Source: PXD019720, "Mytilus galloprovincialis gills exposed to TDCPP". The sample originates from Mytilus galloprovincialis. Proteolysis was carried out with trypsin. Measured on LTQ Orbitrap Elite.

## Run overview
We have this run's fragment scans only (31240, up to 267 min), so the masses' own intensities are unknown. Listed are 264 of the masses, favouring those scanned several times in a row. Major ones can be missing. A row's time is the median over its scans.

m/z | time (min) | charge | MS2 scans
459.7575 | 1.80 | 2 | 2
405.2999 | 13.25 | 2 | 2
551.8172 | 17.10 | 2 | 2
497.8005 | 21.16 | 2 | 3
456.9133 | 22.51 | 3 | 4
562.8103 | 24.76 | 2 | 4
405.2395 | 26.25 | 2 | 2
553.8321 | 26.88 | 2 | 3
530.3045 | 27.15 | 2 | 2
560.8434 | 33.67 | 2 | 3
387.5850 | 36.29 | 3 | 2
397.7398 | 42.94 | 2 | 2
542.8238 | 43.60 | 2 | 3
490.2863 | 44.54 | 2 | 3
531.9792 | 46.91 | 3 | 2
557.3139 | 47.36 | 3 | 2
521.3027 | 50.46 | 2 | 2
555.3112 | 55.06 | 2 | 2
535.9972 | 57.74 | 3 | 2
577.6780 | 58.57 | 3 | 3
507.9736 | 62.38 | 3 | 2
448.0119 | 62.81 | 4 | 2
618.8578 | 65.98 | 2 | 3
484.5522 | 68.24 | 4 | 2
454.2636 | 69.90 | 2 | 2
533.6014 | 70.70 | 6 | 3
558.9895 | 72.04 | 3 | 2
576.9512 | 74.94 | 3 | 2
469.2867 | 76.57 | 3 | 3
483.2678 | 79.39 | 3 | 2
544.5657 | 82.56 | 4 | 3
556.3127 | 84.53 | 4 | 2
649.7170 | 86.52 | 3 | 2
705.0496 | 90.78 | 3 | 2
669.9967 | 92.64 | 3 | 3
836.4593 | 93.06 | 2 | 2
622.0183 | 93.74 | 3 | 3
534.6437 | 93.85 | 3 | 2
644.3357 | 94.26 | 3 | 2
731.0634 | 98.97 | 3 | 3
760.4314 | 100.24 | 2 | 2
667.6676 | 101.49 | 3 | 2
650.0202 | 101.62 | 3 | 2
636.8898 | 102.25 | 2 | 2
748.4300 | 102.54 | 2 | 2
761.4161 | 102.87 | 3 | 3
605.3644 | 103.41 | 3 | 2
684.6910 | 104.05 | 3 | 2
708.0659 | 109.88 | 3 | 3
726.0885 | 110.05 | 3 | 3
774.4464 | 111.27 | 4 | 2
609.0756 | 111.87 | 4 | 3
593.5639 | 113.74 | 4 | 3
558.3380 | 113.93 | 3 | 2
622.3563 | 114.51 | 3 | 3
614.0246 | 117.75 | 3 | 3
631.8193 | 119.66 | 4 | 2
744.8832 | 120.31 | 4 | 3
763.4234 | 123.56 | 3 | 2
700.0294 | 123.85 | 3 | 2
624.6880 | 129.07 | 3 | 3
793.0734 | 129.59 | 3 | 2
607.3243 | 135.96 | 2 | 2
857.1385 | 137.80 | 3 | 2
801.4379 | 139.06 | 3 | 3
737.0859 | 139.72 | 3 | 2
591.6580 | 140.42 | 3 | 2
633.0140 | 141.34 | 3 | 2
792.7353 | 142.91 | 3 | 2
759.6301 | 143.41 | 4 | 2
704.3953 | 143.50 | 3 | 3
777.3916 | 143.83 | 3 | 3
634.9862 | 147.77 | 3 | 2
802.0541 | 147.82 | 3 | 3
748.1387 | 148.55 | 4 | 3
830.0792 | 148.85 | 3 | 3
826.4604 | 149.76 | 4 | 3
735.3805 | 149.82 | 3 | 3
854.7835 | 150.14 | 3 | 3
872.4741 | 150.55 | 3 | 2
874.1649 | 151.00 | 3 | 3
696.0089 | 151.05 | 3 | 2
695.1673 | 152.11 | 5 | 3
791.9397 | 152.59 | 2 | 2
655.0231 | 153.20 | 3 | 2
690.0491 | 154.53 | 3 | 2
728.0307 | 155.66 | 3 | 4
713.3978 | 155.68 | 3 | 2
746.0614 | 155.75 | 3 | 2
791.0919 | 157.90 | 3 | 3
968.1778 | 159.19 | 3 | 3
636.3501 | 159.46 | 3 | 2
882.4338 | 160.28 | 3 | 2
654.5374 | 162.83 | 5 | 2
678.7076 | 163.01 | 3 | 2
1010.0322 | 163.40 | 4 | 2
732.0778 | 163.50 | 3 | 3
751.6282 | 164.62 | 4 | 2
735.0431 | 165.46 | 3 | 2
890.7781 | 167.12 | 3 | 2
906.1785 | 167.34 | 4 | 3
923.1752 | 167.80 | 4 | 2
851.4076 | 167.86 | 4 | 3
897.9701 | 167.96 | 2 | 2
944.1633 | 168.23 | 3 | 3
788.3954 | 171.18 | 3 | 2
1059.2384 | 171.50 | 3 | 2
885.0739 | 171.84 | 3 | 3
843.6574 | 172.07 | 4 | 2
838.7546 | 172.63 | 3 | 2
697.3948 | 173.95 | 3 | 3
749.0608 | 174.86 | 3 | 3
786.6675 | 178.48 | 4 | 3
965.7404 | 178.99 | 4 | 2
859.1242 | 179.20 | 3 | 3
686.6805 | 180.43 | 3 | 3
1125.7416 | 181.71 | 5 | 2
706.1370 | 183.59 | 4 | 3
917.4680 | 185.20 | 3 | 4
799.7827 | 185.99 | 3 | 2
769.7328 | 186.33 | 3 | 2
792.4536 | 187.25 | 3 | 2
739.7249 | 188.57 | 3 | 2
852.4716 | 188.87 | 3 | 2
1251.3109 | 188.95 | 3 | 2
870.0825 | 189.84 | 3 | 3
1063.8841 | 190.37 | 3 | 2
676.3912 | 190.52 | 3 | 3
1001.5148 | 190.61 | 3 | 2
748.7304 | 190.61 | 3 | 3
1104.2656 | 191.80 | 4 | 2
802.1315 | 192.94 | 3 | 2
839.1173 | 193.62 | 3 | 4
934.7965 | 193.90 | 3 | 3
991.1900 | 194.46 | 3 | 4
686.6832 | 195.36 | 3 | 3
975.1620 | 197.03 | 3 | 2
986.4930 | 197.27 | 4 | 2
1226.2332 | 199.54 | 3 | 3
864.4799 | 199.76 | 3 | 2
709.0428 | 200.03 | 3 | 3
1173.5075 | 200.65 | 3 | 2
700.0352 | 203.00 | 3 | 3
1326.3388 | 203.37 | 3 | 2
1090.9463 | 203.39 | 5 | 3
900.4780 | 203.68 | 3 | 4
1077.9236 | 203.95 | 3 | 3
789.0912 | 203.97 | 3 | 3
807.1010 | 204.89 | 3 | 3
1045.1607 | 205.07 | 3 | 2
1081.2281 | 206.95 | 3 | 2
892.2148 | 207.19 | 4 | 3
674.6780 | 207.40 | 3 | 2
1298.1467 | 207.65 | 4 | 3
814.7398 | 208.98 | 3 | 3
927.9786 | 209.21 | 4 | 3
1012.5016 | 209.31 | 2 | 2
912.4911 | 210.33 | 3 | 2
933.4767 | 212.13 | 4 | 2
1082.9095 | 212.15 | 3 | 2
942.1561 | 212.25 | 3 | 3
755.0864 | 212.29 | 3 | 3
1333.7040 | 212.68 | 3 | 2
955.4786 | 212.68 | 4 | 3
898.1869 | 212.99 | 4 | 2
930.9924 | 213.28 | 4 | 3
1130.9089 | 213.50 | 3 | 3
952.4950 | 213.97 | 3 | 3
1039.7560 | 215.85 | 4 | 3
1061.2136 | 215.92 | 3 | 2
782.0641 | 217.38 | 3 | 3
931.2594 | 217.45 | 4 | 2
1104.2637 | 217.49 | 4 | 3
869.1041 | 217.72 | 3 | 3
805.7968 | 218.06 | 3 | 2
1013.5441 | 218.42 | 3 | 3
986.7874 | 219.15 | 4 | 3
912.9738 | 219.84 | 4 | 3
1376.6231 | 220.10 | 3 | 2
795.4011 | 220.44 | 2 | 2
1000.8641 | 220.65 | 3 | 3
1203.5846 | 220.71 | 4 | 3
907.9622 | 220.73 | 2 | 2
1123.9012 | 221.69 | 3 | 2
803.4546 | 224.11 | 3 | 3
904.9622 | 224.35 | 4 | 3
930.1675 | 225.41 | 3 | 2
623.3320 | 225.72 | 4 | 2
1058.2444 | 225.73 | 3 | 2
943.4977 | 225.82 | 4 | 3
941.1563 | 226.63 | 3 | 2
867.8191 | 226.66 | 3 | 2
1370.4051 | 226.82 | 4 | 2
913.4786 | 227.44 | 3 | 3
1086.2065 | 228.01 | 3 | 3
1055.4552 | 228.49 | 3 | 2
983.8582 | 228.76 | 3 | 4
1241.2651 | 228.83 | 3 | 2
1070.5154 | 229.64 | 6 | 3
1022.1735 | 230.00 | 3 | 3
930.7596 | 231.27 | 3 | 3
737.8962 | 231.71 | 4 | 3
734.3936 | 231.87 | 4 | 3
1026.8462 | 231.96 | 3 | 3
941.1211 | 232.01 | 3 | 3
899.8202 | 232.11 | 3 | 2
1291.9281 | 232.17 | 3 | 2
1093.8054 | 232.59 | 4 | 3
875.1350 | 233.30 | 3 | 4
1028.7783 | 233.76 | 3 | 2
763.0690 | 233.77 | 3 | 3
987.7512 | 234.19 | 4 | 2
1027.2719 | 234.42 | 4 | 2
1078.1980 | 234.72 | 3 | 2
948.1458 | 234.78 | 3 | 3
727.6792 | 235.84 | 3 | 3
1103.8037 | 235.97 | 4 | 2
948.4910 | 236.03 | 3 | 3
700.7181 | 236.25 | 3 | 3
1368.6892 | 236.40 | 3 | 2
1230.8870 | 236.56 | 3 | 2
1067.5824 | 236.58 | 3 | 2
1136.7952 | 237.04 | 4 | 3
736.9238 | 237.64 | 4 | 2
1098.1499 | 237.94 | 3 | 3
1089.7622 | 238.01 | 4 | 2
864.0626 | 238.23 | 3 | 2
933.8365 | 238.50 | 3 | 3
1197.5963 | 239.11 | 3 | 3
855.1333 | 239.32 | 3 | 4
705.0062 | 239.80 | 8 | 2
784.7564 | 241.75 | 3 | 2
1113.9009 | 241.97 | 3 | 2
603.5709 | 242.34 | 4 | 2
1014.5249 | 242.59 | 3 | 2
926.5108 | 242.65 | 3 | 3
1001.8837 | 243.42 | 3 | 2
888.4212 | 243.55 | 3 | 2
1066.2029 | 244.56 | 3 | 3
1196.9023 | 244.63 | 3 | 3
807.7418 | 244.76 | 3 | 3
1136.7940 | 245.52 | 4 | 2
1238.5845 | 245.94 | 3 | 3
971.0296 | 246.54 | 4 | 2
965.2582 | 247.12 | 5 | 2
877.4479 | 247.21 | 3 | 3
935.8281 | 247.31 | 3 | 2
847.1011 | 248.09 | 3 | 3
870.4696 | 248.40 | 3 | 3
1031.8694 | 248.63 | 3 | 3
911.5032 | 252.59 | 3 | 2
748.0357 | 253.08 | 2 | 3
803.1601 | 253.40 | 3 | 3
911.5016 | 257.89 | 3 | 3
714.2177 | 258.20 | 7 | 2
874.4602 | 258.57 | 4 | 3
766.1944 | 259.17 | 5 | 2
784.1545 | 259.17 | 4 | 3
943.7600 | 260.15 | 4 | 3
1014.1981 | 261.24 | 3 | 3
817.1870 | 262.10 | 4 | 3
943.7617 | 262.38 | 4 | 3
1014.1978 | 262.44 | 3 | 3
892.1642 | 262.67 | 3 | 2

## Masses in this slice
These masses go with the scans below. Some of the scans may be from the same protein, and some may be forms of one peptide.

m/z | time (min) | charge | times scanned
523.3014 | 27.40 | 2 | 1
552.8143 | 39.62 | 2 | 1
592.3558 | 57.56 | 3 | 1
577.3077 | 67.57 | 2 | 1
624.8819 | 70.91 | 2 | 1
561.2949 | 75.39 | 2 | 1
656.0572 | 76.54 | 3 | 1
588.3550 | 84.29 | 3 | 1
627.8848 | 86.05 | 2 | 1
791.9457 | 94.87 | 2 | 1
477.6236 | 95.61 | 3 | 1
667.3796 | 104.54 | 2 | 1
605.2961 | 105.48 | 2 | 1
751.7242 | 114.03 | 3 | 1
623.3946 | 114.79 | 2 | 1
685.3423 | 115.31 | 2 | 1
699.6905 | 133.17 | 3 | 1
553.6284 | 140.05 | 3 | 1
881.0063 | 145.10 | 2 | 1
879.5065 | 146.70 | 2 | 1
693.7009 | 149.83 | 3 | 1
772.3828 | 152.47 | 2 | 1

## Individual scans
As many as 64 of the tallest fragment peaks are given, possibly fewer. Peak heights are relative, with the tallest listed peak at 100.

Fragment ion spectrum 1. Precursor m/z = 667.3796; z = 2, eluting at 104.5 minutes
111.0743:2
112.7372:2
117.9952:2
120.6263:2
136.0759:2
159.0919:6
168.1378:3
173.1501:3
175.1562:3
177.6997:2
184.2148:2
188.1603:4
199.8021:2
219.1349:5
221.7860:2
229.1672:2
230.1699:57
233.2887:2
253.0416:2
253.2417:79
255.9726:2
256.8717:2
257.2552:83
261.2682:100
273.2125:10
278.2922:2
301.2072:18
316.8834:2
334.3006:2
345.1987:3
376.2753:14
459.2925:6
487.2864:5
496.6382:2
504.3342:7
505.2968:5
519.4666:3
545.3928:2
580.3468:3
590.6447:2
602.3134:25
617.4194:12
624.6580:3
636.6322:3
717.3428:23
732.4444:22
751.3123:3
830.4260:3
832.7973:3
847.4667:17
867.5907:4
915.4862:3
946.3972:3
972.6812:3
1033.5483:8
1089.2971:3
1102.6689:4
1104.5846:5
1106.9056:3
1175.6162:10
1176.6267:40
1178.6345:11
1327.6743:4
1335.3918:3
Fragment assignments:
* 376.2753 = y(1)
* 504.3342 = y(2)
* 617.4194 = y(3)
* 732.4444 = y(4)
* 847.4667 = y(5)
* 1033.5483 = y(6)
* 301.2072 = b(1)
* 487.2864 = b(2)
* 602.3134 = b(3)
* 717.3428 = b(4)
* 830.4260 = b(5)
* 273.2125 = a(1)
* 459.2925 = a(2)
* 159.0919 = immonium W
* 230.1699 = tag ion
Proposed peptides:
  [TMT6plex]-AWN[Deamidated]DIQK[TMT6plex], probability 0.99
From: Large subunit ribosomal protein L4e (MGAL_10B017633, A0A8B6BT14)

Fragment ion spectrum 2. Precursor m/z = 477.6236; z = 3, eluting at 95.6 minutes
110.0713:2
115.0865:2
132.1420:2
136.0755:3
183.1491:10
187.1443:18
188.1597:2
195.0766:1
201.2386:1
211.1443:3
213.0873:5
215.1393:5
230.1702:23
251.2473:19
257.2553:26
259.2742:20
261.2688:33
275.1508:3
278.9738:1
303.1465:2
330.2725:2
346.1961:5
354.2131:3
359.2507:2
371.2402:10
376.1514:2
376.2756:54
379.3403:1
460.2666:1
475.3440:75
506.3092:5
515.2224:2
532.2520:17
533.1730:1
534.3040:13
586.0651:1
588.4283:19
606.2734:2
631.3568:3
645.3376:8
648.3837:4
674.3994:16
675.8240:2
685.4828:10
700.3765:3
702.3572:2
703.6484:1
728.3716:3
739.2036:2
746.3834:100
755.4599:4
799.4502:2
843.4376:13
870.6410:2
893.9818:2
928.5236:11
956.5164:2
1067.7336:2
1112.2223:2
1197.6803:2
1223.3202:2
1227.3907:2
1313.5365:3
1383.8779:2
Fragment assignments:
* 376.2756 = y(1)
* 475.3440 = y(2)
* 588.4283 = y(3)
* 685.4828 = y(4)
* 215.1393 = b(2)
* 371.2402 = b(3)
* 534.3040 = b(4)
* 631.3568 = b(5)
* 746.3834 = b(6)
* 843.4376 = b(7)
* 956.5164 = b(8)
* 359.2507 = y(1)-NH3
* 354.2131 = b(3)-NH3
* 728.3716 = b(6)-H2O
* 187.1443 = a(2)
* 506.3092 = a(4)
* 928.5236 = a(8)
* 183.1491 = int PL-CO
* 211.1443 = int PL
* 213.0873 = int PD
* 376.1514 = int YPD
* 532.2520 = int RYPD
* 136.0755 = immonium Y
* 230.1702 = tag ion
Proposed peptides:
  TIRYPDPLVK[TMT6plex], probability 0.99
From: 40S ribosomal protein S4 (MGAL_10B081526, A0A8B6FLH7)

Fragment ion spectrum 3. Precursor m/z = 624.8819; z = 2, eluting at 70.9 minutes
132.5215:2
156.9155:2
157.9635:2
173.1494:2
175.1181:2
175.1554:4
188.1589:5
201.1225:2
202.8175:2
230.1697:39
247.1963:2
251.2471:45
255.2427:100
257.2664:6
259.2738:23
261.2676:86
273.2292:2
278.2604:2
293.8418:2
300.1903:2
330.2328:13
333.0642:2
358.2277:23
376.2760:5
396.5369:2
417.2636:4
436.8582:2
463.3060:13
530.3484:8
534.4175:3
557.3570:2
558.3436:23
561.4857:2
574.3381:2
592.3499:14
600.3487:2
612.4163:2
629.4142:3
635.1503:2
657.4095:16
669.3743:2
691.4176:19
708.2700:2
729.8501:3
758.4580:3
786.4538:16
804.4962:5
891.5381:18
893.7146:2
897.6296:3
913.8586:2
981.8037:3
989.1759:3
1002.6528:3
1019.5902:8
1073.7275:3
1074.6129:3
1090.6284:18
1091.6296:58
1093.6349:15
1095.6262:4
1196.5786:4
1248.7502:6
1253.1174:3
Fragment assignments:
* 376.2760 = y(1)
* 463.3060 = y(2)
* 592.3499 = y(3)
* 691.4176 = y(4)
* 804.4962 = y(5)
* 891.5381 = y(6)
* 358.2277 = b(1)
* 558.3436 = b(3)
* 657.4095 = b(4)
* 786.4538 = b(5)
* 574.3381 = y(3)-H2O
* 330.2328 = a(1)
* 417.2636 = a(2)
* 530.3484 = a(3)
* 629.4142 = a(4)
* 758.4580 = a(5)
* 1248.7502 = precursor
* 300.1903 = int SIV
* 230.1697 = tag ion
Proposed peptides:
  [TMT6plex]-QSIVESK[TMT6plex], probability 0.99
From: Transglutaminase 1 (MGAL_10B017019, A0A8B6CK43)

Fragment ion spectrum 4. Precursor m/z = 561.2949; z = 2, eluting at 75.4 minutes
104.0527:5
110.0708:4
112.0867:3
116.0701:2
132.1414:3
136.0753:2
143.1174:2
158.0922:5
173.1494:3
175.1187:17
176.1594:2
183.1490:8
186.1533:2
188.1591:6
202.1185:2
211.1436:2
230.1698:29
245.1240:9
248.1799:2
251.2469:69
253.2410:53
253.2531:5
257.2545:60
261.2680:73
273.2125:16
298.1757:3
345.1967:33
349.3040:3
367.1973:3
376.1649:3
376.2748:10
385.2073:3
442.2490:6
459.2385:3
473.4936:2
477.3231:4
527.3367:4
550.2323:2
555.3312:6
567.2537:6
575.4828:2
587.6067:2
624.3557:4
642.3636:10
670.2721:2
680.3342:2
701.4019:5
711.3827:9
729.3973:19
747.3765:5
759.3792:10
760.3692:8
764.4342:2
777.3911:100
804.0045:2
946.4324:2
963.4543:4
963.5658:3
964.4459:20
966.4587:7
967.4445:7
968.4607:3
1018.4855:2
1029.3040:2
Fragment assignments:
* 175.1187 = y(1)
* 567.2537 = y(5)
* 680.3342 = y(6)
* 777.3911 = y(7)
* 345.1967 = b(1)
* 442.2490 = b(2)
* 555.3312 = b(3)
* 642.3636 = b(4)
* 729.3973 = b(5)
* 158.0922 = y(1)-NH3
* 245.1240 = y(2)-NH3
* 376.1649 = y(3)-NH3
* 550.2323 = y(5)-NH3
* 759.3792 = y(7)-H2O
* 760.3692 = y(7)-NH3
* 624.3557 = b(4)-H2O
* 711.3827 = b(5)-H2O
* 527.3367 = a(3)
* 701.4019 = a(5)
* 298.1757 = int PIS
* 385.2073 = int PISS
* 104.0527 = immonium M
* 112.0867 = immonium R-NH3
* 230.1698 = tag ion
Proposed peptides:
  [TMT6plex]-DPISSMSR, probability 0.99
From: Heterogeneous nuclear ribonucleoprotein G (MGAL_10B022968, A0A8B6DM48)

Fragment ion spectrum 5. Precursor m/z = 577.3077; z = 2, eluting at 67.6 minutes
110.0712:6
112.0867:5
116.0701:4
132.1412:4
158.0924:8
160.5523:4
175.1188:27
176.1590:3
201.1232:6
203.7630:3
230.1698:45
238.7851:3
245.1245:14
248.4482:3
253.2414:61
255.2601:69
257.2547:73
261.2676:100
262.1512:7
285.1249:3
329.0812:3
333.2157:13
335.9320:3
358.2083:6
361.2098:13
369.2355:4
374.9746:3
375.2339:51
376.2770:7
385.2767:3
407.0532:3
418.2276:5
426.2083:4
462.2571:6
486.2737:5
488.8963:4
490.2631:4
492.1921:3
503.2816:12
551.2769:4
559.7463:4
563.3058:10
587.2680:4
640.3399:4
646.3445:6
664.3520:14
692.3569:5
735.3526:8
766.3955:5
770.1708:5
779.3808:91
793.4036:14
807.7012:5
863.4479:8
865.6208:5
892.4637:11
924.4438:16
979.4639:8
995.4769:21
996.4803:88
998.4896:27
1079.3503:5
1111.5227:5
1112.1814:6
Fragment assignments:
* 175.1188 = y(1)
* 262.1512 = y(2)
* 375.2339 = y(3)
* 490.2631 = y(4)
* 692.3569 = y(6)
* 793.4036 = y(7)
* 361.2098 = b(1)
* 462.2571 = b(2)
* 563.3058 = b(3)
* 664.3520 = b(4)
* 779.3808 = b(5)
* 892.4637 = b(6)
* 158.0924 = y(1)-NH3
* 245.1245 = y(2)-NH3
* 358.2083 = y(3)-NH3
* 646.3445 = b(4)-H2O
* 333.2157 = a(1)
* 112.0867 = immonium R-NH3
* 230.1698 = tag ion
Proposed peptides:
  [TMT6plex]-MTTTDLSR, probability 0.99
From: Large subunit ribosomal protein L4e (MGAL_10B017633, A0A8B6BT14)

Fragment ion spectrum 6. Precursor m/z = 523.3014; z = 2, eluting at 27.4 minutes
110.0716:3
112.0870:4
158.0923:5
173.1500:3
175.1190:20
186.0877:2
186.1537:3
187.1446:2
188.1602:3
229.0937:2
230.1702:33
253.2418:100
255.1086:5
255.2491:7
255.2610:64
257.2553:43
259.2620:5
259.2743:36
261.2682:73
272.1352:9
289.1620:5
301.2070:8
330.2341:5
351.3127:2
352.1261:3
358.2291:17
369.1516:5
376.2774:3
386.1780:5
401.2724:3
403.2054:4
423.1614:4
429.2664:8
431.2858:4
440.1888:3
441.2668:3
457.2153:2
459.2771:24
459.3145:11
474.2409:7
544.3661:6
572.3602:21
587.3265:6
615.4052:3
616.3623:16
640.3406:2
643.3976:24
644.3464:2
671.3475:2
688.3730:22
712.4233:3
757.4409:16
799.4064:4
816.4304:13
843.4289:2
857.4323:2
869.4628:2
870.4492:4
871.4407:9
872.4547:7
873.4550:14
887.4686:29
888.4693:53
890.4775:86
Fragment assignments:
* 175.1190 = y(1)
* 289.1620 = y(2)
* 403.2054 = y(3)
* 688.3730 = y(6)
* 358.2291 = b(1)
* 429.2664 = b(2)
* 643.3976 = b(4)
* 757.4409 = b(5)
* 158.0923 = y(1)-NH3
* 272.1352 = y(2)-NH3
* 386.1780 = y(3)-NH3
* 671.3475 = y(6)-NH3
* 330.2341 = a(1)
* 401.2724 = a(2)
* 615.4052 = a(4)
* 112.0870 = immonium R-NH3
* 230.1702 = tag ion
Proposed peptides:
  [TMT6plex]-QATLNNR, probability 0.60
  other, probability 0.40
From: Uncharacterized protein (MGAL_10B001252, A0A8B6EC53), if the peptide is right

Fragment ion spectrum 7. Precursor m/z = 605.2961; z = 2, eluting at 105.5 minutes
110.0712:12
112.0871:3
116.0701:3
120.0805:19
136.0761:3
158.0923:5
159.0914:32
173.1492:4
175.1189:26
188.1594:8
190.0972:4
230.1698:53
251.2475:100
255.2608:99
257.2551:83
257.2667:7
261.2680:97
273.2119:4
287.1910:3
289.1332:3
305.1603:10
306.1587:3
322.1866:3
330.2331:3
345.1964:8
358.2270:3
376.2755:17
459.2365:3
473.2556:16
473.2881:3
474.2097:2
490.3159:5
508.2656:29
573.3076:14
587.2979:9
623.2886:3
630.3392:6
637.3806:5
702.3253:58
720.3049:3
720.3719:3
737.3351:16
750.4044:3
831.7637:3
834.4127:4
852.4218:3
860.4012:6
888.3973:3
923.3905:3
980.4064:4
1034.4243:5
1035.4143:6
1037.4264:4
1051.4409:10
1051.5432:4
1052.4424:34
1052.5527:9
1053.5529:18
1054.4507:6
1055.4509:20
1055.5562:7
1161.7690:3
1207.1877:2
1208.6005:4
Fragment assignments:
* 175.1189 = y(1)
* 322.1866 = y(2)
* 508.2656 = y(3)
* 623.2886 = y(4)
* 737.3351 = y(5)
* 923.3905 = y(7)
* 287.1910 = b(1)
* 358.2270 = b(2)
* 473.2556 = b(3)
* 587.2979 = b(4)
* 702.3253 = b(5)
* 888.3973 = b(6)
* 158.0923 = y(1)-NH3
* 305.1603 = y(2)-NH3
* 720.3049 = y(5)-NH3
* 330.2331 = a(2)
* 112.0871 = immonium R-NH3
* 120.0805 = immonium F
* 159.0914 = immonium W
* 230.1698 = tag ion
Proposed peptides:
  [TMT6plex]-GADNDWFR, probability 0.99
From: Ubiquitin-fold modifier-conjugating enzyme 1 (MGAL_10B054024, A0A8B6HIZ4)

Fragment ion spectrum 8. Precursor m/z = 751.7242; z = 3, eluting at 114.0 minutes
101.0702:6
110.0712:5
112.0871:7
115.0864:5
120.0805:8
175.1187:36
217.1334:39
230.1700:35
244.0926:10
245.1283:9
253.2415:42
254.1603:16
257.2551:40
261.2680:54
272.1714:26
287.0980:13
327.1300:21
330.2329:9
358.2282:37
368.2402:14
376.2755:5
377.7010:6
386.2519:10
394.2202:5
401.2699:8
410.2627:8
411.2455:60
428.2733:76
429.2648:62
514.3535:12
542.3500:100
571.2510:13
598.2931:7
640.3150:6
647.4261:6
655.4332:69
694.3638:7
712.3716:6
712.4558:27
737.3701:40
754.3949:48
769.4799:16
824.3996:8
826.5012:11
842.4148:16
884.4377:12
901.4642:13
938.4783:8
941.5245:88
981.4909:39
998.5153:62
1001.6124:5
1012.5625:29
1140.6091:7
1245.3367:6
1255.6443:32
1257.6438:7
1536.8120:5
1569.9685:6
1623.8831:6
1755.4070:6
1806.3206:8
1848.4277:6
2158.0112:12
Fragment assignments:
* 175.1187 = y(1)
* 428.2733 = y(3)
* 754.3949 = y(6)
* 377.7010 = y(6)^2
* 901.4642 = y(7)
* 998.5153 = y(8)
* 358.2282 = b(1)
* 429.2648 = b(2)
* 542.3500 = b(3)
* 655.4332 = b(4)
* 712.4558 = b(5)
* 769.4799 = b(6)
* 826.5012 = b(7)
* 941.5245 = b(8)
* 1012.5625 = b(9)
* 1255.6443 = b(11)
* 410.2627 = y(3)-H2O
* 411.2455 = y(3)-NH3
* 640.3150 = y(5)-NH3
* 737.3701 = y(6)-NH3
* 884.4377 = y(7)-NH3
* 981.4909 = y(8)-NH3
* 330.2329 = a(1)
* 401.2699 = a(2)
* 514.3535 = a(3)
* 217.1334 = int PF-CO
* 244.0926 = int QD
* 245.1283 = int PF
* 254.1603 = int PR
* 287.0980 = int GGGD
* 327.1300 = int PND
* 571.2510 = int PFPND
* 101.0702 = immonium Q
* 112.0871 = immonium R-NH3
* 120.0805 = immonium F
* 230.1700 = tag ion
Proposed peptides:
  [TMT6plex]-QALLGGGDAQDPFPNDPRR, probability 0.98
From: Rho GDP-dissociation inhibitor 3 (MGAL_10B057277, A0A8B6CIZ4)

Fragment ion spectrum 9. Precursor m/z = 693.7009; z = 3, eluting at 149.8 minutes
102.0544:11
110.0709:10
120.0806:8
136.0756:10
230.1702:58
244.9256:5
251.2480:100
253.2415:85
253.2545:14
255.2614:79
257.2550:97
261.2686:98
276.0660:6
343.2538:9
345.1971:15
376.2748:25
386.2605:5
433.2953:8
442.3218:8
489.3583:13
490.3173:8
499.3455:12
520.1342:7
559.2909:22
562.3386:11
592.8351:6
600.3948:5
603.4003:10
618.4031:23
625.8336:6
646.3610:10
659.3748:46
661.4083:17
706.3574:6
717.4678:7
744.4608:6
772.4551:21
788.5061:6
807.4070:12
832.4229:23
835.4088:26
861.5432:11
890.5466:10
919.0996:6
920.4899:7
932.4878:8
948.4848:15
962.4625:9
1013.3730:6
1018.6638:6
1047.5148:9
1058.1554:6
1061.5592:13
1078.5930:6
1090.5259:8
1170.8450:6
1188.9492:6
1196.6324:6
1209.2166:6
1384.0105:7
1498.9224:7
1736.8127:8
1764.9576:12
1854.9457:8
Fragment assignments:
* 376.2748 = y(1)
* 489.3583 = y(2)
* 618.4031 = y(3)
* 717.4678 = y(4)
* 788.5061 = y(5)
* 343.2538 = b(1)
* 442.3218 = b(2)
* 499.3455 = b(3)
* 659.3748 = b(4)
* 772.4551 = b(5)
* 932.4878 = b(6)
* 1047.5148 = b(7)
* 600.3948 = y(3)-H2O
* 744.4608 = a(5)
* 102.0544 = immonium E
* 230.1702 = tag ion
Proposed peptides:
  [TMT6plex]-IVGC[Carbamidomethyl]LC[Carbamidomethyl]DEDAVEIK[TMT6plex], probability 0.99
From: Cytochrome c oxidase subunit 5b (MGAL_10B081062, A0A8B6G281)
Looks chimeric with: [TMT6plex]-DVDFELIK[TMT6plex]VEGK[TMT6plex]/3 at m/z 693.75, with y(2) 433.2953, b(3) 559.2909, y(3) 562.3386, y(4) 661.4083, b(4) 706.3574, b(6) 948.4848, y(5) 1018.6638

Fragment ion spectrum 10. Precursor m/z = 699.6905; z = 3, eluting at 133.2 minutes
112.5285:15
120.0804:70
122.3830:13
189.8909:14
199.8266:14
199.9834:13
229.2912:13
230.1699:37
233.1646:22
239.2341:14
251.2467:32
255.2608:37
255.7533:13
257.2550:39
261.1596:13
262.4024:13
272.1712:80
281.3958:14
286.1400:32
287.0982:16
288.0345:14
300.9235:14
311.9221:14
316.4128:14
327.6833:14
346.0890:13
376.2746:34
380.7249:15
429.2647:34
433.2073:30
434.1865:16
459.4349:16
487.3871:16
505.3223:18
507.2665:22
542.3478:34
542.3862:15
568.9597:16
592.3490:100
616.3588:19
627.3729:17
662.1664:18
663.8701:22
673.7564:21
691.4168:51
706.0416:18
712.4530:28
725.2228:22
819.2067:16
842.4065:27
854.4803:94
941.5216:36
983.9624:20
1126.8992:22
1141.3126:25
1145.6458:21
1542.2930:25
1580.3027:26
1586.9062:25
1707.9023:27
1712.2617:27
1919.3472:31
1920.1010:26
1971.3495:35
Against scan 8, the neutral mass is about 156.10 Da lighter. Shared peaks include scan 8's b(2), b(3), b(5) and b(8). Moved by the same mass: scan 8's y(3) to 272.1712 (y(2) here), y(8) to 842.4065 (y(7) here).
Fragment assignments:
* 272.1712 = y(2)
* 842.4065 = y(7)
* 429.2647 = b(2)
* 542.3478 = b(3)
* 712.4530 = b(5)
* 941.5216 = b(8)
* 120.0804 = immonium F
* 230.1699 = tag ion
Proposed peptides:
  [TMT6plex]-QALLGGGDAQDPFPNDPR, probability 0.90
From: Rho GDP-dissociation inhibitor 3 (MGAL_10B057277, A0A8B6CIZ4)

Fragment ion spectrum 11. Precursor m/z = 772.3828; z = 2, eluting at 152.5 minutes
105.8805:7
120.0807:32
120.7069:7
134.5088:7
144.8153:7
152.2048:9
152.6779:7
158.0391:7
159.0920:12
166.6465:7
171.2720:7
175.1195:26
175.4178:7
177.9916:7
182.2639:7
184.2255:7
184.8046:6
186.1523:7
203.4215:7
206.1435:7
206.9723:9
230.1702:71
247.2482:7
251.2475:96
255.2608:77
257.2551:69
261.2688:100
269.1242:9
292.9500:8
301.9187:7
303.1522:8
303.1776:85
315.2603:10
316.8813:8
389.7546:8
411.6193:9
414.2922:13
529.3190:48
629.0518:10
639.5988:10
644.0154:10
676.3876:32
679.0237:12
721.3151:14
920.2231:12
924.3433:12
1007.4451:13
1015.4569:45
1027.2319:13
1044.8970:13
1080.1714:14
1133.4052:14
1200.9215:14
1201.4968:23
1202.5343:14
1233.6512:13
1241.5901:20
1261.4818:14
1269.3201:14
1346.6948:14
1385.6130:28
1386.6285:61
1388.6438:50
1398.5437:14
Fragment assignments:
* 175.1195 = y(1)
* 303.1776 = y(2)
* 721.3151 = y(6)
* 1015.4569 = y(8)
* 414.2922 = b(2)
* 529.3190 = b(3)
* 676.3876 = b(4)
* 1241.5901 = b(9)
* 315.2603 = a(1)
* 120.0807 = immonium F
* 230.1702 = tag ion
Proposed peptides:
  [TMT6plex]-LADFFSSEDQR, probability 0.90
From: CAP-Gly domain-containing protein (MGAL_10B088758, A0A8B6E8G8)

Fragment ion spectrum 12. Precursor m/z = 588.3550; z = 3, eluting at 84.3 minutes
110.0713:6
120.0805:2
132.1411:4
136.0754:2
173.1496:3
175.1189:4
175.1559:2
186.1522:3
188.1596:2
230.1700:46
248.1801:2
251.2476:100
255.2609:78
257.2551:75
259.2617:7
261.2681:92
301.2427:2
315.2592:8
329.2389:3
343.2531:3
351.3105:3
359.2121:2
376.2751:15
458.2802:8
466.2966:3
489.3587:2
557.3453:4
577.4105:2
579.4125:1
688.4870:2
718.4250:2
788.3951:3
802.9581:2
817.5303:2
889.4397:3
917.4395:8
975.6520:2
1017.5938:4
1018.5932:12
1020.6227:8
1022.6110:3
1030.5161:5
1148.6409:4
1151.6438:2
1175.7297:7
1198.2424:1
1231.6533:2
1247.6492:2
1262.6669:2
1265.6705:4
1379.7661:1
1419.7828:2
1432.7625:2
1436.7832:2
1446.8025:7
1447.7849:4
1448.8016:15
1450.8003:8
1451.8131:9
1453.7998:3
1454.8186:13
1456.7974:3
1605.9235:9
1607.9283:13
Fragment assignments:
* 376.2751 = y(1)
* 975.6520 = y(4)
* 343.2531 = b(1)
* 458.2802 = b(2)
* 788.3951 = b(5)
* 917.4395 = b(6)
* 1030.5161 = b(7)
* 315.2592 = a(1)
* 889.4397 = a(6)
* 230.1700 = tag ion
Proposed peptides:
  [TMT6plex]-IDENSELK[TMT6plex]K[TMT6plex], probability 0.90
From: isocitrate dehydrogenase (NADP(+)) (MGAL_10B082744, A0A8B6C864)

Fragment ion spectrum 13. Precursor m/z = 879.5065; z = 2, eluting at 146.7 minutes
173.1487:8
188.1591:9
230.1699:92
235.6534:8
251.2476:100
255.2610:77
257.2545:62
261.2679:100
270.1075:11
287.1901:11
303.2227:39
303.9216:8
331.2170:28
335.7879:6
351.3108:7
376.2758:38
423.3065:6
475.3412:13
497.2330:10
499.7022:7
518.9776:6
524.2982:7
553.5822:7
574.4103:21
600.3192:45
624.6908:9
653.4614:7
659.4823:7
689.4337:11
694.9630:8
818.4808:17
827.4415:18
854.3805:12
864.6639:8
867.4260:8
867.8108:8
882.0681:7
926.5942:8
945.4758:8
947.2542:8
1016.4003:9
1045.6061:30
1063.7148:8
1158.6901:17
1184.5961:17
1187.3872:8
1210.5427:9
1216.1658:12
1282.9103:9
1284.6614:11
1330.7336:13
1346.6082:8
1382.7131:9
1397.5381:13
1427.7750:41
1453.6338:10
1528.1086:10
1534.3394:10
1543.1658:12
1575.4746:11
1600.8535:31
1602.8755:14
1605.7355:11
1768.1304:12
Fragment assignments:
* 376.2758 = y(1)
* 475.3412 = y(2)
* 574.4103 = y(3)
* 689.4337 = y(4)
* 818.4808 = y(5)
* 1045.6061 = y(7)
* 1158.6901 = y(8)
* 1330.7336 = y(10)
* 1427.7750 = y(11)
* 331.2170 = b(1)
* 600.3192 = b(4)
* 827.4415 = b(6)
* 1184.5961 = b(9)
* 1382.7131 = b(11)
* 303.2227 = a(1)
* 270.1075 = int PGD
* 497.2330 = int PGDIN
* 230.1699 = tag ion
Proposed peptides:
  [TMT6plex]-TPGDINIEDVVK[TMT6plex], probability 0.99
From: CAP-Gly domain-containing protein (MGAL_10B088758, A0A8B6E8G8)

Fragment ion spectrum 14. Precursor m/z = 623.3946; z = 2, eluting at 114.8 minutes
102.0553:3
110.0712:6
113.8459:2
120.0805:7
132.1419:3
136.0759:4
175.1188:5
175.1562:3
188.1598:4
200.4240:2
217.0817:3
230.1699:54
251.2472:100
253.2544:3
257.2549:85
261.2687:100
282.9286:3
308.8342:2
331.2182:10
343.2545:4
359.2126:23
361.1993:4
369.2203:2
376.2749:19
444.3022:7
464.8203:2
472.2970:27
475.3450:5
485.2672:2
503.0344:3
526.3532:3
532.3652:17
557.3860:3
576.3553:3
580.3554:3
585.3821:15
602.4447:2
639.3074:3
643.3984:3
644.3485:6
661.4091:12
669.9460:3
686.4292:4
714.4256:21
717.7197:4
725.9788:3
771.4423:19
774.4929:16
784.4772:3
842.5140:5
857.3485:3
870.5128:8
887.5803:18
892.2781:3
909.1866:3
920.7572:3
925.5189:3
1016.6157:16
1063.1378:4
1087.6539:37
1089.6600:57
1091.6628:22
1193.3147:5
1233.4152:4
Fragment assignments:
* 376.2749 = y(1)
* 475.3450 = y(2)
* 532.3652 = y(3)
* 661.4091 = y(4)
* 774.4929 = y(5)
* 887.5803 = y(6)
* 359.2126 = b(1)
* 472.2970 = b(2)
* 585.3821 = b(3)
* 714.4256 = b(4)
* 771.4423 = b(5)
* 870.5128 = b(6)
* 643.3984 = y(4)-H2O
* 331.2182 = a(1)
* 444.3022 = a(2)
* 557.3860 = a(3)
* 686.4292 = a(4)
* 842.5140 = a(6)
* 102.0553 = immonium E
* 230.1699 = tag ion
Proposed peptides:
  [TMT6plex]-ELLEGVK[TMT6plex], probability 0.99
From: Tetraspanin (MGAL_10B020268, A0A8B6F9D7)

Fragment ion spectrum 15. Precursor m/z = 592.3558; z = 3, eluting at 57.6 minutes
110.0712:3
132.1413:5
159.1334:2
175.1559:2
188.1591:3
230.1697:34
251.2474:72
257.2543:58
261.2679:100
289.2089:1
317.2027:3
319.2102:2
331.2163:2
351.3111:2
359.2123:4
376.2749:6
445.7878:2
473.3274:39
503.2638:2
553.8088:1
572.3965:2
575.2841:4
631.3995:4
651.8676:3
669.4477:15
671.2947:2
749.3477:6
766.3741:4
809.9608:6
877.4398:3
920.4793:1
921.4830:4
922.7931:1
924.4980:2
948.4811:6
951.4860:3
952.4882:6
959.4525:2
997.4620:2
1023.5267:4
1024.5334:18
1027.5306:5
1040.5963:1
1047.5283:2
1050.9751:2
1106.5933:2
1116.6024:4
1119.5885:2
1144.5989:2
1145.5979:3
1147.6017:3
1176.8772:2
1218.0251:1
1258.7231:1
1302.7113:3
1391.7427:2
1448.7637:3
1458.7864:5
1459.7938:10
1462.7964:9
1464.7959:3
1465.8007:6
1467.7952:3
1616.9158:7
Fragment assignments:
* 376.2749 = y(1)
* 473.3274 = y(2)
* 572.3965 = y(3)
* 669.4477 = y(4)
* 359.2123 = b(1)
* 575.2841 = b(3)
* 749.3477 = b(5)
* 553.8088 = b(6)^2
* 651.8676 = b(8)^2
* 331.2163 = a(1)
* 230.1697 = tag ion
Proposed peptides:
  [TMT6plex]-ESESSK[TMT6plex]PVPK[TMT6plex], probability 0.99
From: Katanin p80 WD40 repeat-containing subunit B1 (KATNB1, A0A8B6BKF1)

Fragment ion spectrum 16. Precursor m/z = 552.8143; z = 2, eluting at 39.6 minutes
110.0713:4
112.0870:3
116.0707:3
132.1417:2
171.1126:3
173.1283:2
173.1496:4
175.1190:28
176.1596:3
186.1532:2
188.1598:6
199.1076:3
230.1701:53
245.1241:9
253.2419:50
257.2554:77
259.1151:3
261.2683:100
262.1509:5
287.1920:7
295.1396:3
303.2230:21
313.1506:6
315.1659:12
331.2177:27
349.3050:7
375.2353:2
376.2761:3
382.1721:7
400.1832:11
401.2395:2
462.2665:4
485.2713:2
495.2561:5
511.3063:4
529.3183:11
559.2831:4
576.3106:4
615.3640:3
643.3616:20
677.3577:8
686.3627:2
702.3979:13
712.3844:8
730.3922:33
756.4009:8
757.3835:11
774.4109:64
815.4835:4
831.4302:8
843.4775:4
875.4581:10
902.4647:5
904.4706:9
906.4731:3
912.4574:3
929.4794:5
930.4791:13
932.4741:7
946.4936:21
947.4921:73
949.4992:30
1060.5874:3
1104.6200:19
Fragment assignments:
* 175.1190 = y(1)
* 262.1509 = y(2)
* 375.2353 = y(3)
* 462.2665 = y(4)
* 576.3106 = y(5)
* 677.3577 = y(6)
* 774.4109 = y(7)
* 331.2177 = b(1)
* 529.3183 = b(3)
* 643.3616 = b(4)
* 730.3922 = b(5)
* 843.4775 = b(6)
* 245.1241 = y(2)-NH3
* 559.2831 = y(5)-NH3
* 756.4009 = y(7)-H2O
* 757.3835 = y(7)-NH3
* 511.3063 = b(3)-H2O
* 712.3844 = b(5)-H2O
* 303.2230 = a(1)
* 615.3640 = a(4)
* 702.3979 = a(5)
* 815.4835 = a(6)
* 1104.6200 = precursor
* 295.1396 = int PTN-H2O
* 313.1506 = int PTN
* 315.1659 = int NSI
* 400.1832 = int PTNS
* 112.0870 = immonium R-NH3
* 230.1701 = tag ion
Proposed peptides:
  [TMT6plex]-TPTNSISR, probability 0.99
From: Transglutaminase 1 (MGAL_10B017019, A0A8B6CK43)

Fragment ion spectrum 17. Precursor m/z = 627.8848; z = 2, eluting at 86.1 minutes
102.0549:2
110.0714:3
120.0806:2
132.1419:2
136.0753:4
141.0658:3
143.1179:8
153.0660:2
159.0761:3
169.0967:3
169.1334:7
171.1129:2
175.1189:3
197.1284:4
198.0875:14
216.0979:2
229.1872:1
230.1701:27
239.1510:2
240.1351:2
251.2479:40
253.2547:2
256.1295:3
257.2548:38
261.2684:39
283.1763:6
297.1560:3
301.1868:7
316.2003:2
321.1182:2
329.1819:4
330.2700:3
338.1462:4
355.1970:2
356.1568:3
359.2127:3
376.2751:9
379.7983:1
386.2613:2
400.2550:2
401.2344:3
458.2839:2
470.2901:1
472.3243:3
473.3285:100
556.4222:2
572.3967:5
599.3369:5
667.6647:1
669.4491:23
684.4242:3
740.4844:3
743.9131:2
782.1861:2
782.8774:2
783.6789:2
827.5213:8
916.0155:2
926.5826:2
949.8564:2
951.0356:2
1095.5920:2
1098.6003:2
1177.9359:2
Fragment assignments:
* 376.2751 = y(1)
* 473.3285 = y(2)
* 572.3967 = y(3)
* 669.4491 = y(4)
* 740.4844 = y(5)
* 827.5213 = y(6)
* 926.5826 = y(7)
* 159.0761 = b(2)
* 216.0979 = b(3)
* 329.1819 = b(4)
* 141.0658 = b(2)-H2O
* 198.0875 = b(3)-H2O
* 301.1868 = a(4)
* 256.1295 = int SAP
* 355.1970 = int VSAP
* 230.1701 = tag ion
Proposed peptides:
  GTGIVSAPVPK[TMT6plex], probability 0.99
From: Small ribosomal subunit protein uS5 (MGAL_10B072750, A0A8B6HN22)

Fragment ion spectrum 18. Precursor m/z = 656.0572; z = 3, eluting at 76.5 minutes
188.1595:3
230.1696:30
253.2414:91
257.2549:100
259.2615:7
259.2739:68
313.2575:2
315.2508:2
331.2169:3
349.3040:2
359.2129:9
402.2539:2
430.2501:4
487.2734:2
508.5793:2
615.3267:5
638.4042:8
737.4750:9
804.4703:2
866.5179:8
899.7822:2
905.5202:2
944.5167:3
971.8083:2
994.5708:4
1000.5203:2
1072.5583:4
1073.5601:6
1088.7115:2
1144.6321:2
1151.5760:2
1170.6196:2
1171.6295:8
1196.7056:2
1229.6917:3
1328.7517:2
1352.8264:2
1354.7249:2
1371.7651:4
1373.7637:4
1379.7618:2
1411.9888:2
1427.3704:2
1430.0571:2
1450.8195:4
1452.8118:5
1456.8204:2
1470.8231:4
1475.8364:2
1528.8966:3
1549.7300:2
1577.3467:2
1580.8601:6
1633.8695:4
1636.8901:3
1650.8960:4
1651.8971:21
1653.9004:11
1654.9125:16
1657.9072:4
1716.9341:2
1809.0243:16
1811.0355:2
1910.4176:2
Fragment assignments:
* 638.4042 = y(3)
* 737.4750 = y(4)
* 866.5179 = y(5)
* 994.5708 = y(6)
* 804.4703 = y(10)^2
* 359.2129 = b(1)
* 430.2501 = b(2)
* 487.2734 = b(3)
* 615.3267 = b(4)
* 1229.6917 = b(7)
* 1328.7517 = b(8)
* 331.2169 = a(1)
* 402.2539 = a(2)
* 230.1696 = tag ion
Proposed peptides:
  [TMT6plex]-EAGQK[TMT6plex]QEVK[TMT6plex]VY, probability 0.90
From: Small ribosomal subunit protein uS5 (MGAL_10B072750, A0A8B6HN22)

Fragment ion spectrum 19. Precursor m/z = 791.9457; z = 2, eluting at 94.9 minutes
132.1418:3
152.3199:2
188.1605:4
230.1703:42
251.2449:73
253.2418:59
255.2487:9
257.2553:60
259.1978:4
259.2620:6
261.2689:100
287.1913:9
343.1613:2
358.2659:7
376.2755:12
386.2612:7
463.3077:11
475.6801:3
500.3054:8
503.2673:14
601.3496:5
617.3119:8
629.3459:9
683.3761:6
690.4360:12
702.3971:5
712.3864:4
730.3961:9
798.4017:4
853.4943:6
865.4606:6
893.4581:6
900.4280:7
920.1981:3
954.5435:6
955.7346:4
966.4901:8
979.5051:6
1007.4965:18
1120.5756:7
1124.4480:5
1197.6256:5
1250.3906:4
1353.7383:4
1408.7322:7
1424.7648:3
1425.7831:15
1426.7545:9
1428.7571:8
Fragment assignments:
* 376.2755 = y(1)
* 463.3077 = y(2)
* 690.4360 = y(4)
* 853.4943 = y(5)
* 954.5435 = y(6)
* 1197.6256 = y(8)
* 287.1913 = b(1)
* 386.2612 = b(2)
* 500.3054 = b(3)
* 629.3459 = b(4)
* 730.3961 = b(5)
* 893.4581 = b(6)
* 1007.4965 = b(7)
* 1120.5756 = b(8)
* 712.3864 = b(5)-H2O
* 259.1978 = a(1)
* 358.2659 = a(2)
* 601.3496 = a(4)
* 702.3971 = a(5)
* 865.4606 = a(6)
* 979.5051 = a(7)
* 343.1613 = int VNE
* 230.1703 = tag ion
Proposed peptides:
  [TMT6plex]-GVNETYNLSK[TMT6plex], probability 0.99
From: protein kinase C (MGAL_10B001496, A0A8B6GB29)

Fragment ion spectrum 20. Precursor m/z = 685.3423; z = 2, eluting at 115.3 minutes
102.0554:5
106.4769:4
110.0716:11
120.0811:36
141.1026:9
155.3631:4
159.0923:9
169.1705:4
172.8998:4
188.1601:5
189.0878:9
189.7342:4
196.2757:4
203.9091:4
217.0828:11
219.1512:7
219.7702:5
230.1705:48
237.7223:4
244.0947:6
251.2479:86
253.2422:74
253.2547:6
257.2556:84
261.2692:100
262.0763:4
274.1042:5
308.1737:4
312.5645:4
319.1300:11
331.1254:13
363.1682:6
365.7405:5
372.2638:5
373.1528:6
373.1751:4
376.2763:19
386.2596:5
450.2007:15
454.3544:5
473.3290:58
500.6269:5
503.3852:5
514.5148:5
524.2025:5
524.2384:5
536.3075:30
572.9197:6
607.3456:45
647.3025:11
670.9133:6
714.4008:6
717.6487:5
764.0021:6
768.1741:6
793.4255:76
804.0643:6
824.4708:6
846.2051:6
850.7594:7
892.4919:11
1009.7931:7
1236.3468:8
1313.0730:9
Fragment assignments:
* 376.2763 = y(1)
* 536.3075 = y(2)
* 607.3456 = y(3)
* 793.4255 = y(4)
* 892.4919 = y(5)
* 217.0828 = b(2)
* 274.1042 = b(3)
* 331.1254 = b(4)
* 189.0878 = a(2)
* 244.0947 = int EGG
* 102.0554 = immonium E
* 120.0811 = immonium F
* 159.0923 = immonium W
* 230.1705 = tag ion
Proposed peptides:
  SEGGFVWAC[Carbamidomethyl]K[TMT6plex], probability 0.99
From: isocitrate dehydrogenase (NADP(+)) (MGAL_10B082744, A0A8B6C864)

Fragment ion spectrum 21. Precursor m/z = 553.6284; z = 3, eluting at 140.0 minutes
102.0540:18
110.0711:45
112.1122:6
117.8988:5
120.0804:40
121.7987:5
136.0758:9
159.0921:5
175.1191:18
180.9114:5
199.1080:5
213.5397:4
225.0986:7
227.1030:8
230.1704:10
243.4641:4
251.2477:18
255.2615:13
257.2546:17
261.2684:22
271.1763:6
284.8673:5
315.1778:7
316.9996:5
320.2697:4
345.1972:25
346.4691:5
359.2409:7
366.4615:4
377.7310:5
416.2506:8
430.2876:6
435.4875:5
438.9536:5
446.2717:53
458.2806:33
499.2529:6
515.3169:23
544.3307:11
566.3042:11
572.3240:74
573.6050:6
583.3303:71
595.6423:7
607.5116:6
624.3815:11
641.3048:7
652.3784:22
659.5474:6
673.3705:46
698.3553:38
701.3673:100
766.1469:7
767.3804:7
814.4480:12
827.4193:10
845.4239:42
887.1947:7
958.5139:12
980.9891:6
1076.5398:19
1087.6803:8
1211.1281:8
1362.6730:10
Fragment assignments:
* 175.1191 = y(1)
* 359.2409 = y(3)
* 446.2717 = y(4)
* 583.3303 = y(5)
* 698.3553 = y(6)
* 845.4239 = y(7)
* 958.5139 = y(8)
* 345.1972 = b(1)
* 458.2806 = b(2)
* 572.3240 = b(3)
* 701.3673 = b(4)
* 814.4480 = b(5)
* 1076.5398 = b(7)
* 271.1763 = y(2)-NH3
* 566.3042 = y(5)-NH3
* 827.4193 = y(7)-H2O
* 430.2876 = a(2)
* 544.3307 = a(3)
* 673.3705 = a(4)
* 225.0986 = int HS
* 102.0540 = immonium E
* 110.0711 = immonium H
* 120.0804 = immonium F
* 230.1704 = tag ion
Proposed peptides:
  [TMT6plex]-DLNELFDHSALR, probability 0.99
From: KICSTOR subunit 2 (MGAL_10B066722, A0A8B6HCD5)

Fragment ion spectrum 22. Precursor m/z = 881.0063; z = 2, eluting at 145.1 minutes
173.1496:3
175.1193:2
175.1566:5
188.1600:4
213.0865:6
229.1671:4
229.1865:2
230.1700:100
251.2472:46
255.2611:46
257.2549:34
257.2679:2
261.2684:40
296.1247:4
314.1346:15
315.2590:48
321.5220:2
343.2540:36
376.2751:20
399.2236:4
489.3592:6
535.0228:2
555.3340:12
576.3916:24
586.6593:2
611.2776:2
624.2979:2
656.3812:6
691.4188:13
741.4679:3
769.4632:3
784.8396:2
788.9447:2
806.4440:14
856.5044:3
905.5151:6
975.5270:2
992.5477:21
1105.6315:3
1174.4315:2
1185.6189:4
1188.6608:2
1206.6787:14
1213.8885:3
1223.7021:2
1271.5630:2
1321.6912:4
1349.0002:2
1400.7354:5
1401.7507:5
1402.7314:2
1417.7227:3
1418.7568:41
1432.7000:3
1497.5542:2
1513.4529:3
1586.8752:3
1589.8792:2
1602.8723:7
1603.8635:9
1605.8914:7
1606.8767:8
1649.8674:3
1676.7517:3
Fragment assignments:
* 376.2751 = y(1)
* 489.3592 = y(2)
* 576.3916 = y(3)
* 691.4188 = y(4)
* 806.4440 = y(5)
* 905.5151 = y(6)
* 992.5477 = y(7)
* 1105.6315 = y(8)
* 1206.6787 = y(9)
* 1418.7568 = y(11)
* 343.2540 = b(1)
* 555.3340 = b(3)
* 656.3812 = b(4)
* 769.4632 = b(5)
* 856.5044 = b(6)
* 1185.6189 = b(9)
* 975.5270 = y(7)-NH3
* 1188.6608 = y(9)-H2O
* 1400.7354 = y(11)-H2O
* 315.2590 = a(1)
* 741.4679 = a(5)
* 213.0865 = int PD
* 296.1247 = int PDT-H2O
* 314.1346 = int PDT
* 230.1700 = tag ion
* 1401.7507 = y(11)-H2O iso1
Proposed peptides:
  [TMT6plex]-IPDTISVDDSIK[TMT6plex], probability 0.99
From: Cytochrome c oxidase subunit 5b (MGAL_10B081062, A0A8B6G281)

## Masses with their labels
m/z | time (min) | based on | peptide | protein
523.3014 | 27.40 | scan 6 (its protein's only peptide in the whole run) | [TMT6plex]-QATLNNR (uncertain) | Uncharacterized protein (A0A8B6EC53), if the peptide is right (rests on one peptide)
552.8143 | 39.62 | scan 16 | [TMT6plex]-TPTNSISR | Transglutaminase 1 (A0A8B6CK43)
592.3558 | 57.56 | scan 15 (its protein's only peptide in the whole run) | [TMT6plex]-ESESSK[TMT6plex]PVPK[TMT6plex] | KATNB1 (rests on one peptide)
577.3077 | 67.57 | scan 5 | [TMT6plex]-MTTTDLSR | Large subunit ribosomal protein L4e (A0A8B6BT14)
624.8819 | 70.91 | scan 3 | [TMT6plex]-QSIVESK[TMT6plex] | Transglutaminase 1 (A0A8B6CK43)
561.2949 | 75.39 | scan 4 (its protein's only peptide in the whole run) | [TMT6plex]-DPISSMSR | Heterogeneous nuclear ribonucleoprotein G (A0A8B6DM48) (rests on one peptide)
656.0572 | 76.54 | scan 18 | [TMT6plex]-EAGQK[TMT6plex]QEVK[TMT6plex]VY | Small ribosomal subunit protein uS5 (A0A8B6HN22)
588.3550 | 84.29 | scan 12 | [TMT6plex]-IDENSELK[TMT6plex]K[TMT6plex] | isocitrate dehydrogenase (NADP(+)) (A0A8B6C864)
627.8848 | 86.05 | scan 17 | GTGIVSAPVPK[TMT6plex] | Small ribosomal subunit protein uS5 (A0A8B6HN22)
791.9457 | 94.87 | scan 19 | [TMT6plex]-GVNETYNLSK[TMT6plex] | protein kinase C (A0A8B6GB29)
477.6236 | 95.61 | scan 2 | TIRYPDPLVK[TMT6plex] | 40S ribosomal protein S4 (A0A8B6FLH7)
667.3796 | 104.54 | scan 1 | [TMT6plex]-AWN[Deamidated]DIQK[TMT6plex] | Large subunit ribosomal protein L4e (A0A8B6BT14)
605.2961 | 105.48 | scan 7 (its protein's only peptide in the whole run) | [TMT6plex]-GADNDWFR | Ubiquitin-fold modifier-conjugating enzyme 1 (A0A8B6HIZ4) (rests on one peptide)
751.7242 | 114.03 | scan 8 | [TMT6plex]-QALLGGGDAQDPFPNDPRR | Rho GDP-dissociation inhibitor 3 (A0A8B6CIZ4)
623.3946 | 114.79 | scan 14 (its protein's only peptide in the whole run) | [TMT6plex]-ELLEGVK[TMT6plex] | Tetraspanin (A0A8B6F9D7) (rests on one peptide)
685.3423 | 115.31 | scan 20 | SEGGFVWAC[Carbamidomethyl]K[TMT6plex] | isocitrate dehydrogenase (NADP(+)) (A0A8B6C864)
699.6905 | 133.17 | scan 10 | [TMT6plex]-QALLGGGDAQDPFPNDPR | Rho GDP-dissociation inhibitor 3 (A0A8B6CIZ4)
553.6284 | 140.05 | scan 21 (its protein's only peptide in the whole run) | [TMT6plex]-DLNELFDHSALR | KICSTOR subunit 2 (A0A8B6HCD5) (rests on one peptide)
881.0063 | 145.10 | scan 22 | [TMT6plex]-IPDTISVDDSIK[TMT6plex] | Cytochrome c oxidase subunit 5b (A0A8B6G281)
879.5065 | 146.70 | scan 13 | [TMT6plex]-TPGDINIEDVVK[TMT6plex] | CAP-Gly domain-containing protein (A0A8B6E8G8)
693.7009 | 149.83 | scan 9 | [TMT6plex]-IVGC[Carbamidomethyl]LC[Carbamidomethyl]DEDAVEIK[TMT6plex] | Cytochrome c oxidase subunit 5b (A0A8B6G281)
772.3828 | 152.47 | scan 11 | [TMT6plex]-LADFFSSEDQR | CAP-Gly domain-containing protein (A0A8B6E8G8)

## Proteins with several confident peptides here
- Scans 1 and 5: 2 peptides of Large subunit ribosomal protein L4e (MGAL_10B017633, A0A8B6BT14). These scans cover residues 544-550 and 652-659 of its 769 residues.
- Scans 3 and 16: 2 peptides of Transglutaminase 1 (MGAL_10B017019, A0A8B6CK43). These scans cover residues 23-30 and 641-647 of its 688 residues.
- Scans 8 and 10: 2 peptides of Rho GDP-dissociation inhibitor 3 (MGAL_10B057277, A0A8B6CIZ4). These scans cover residues 49-67 of its 201 residues.
- Scans 9 and 22: 2 peptides of Cytochrome c oxidase subunit 5b (MGAL_10B081062, A0A8B6G281). These scans cover residues 45-56 and 105-118 of its 146 residues.
- Scans 11 and 13: 2 peptides of CAP-Gly domain-containing protein (MGAL_10B088758, A0A8B6E8G8). These scans cover residues 444-454 and 1608-1619 of its 1690 residues.
- Scans 12 and 20: 2 peptides of isocitrate dehydrogenase (NADP(+)) (MGAL_10B082744, A0A8B6C864). These scans cover residues 285-294 and 370-378 of its 435 residues.
- Scans 17 and 18: 2 peptides of Small ribosomal subunit protein uS5 (MGAL_10B072750, A0A8B6HN22). These scans cover residues 245-255 and 324-334 of its 334 residues.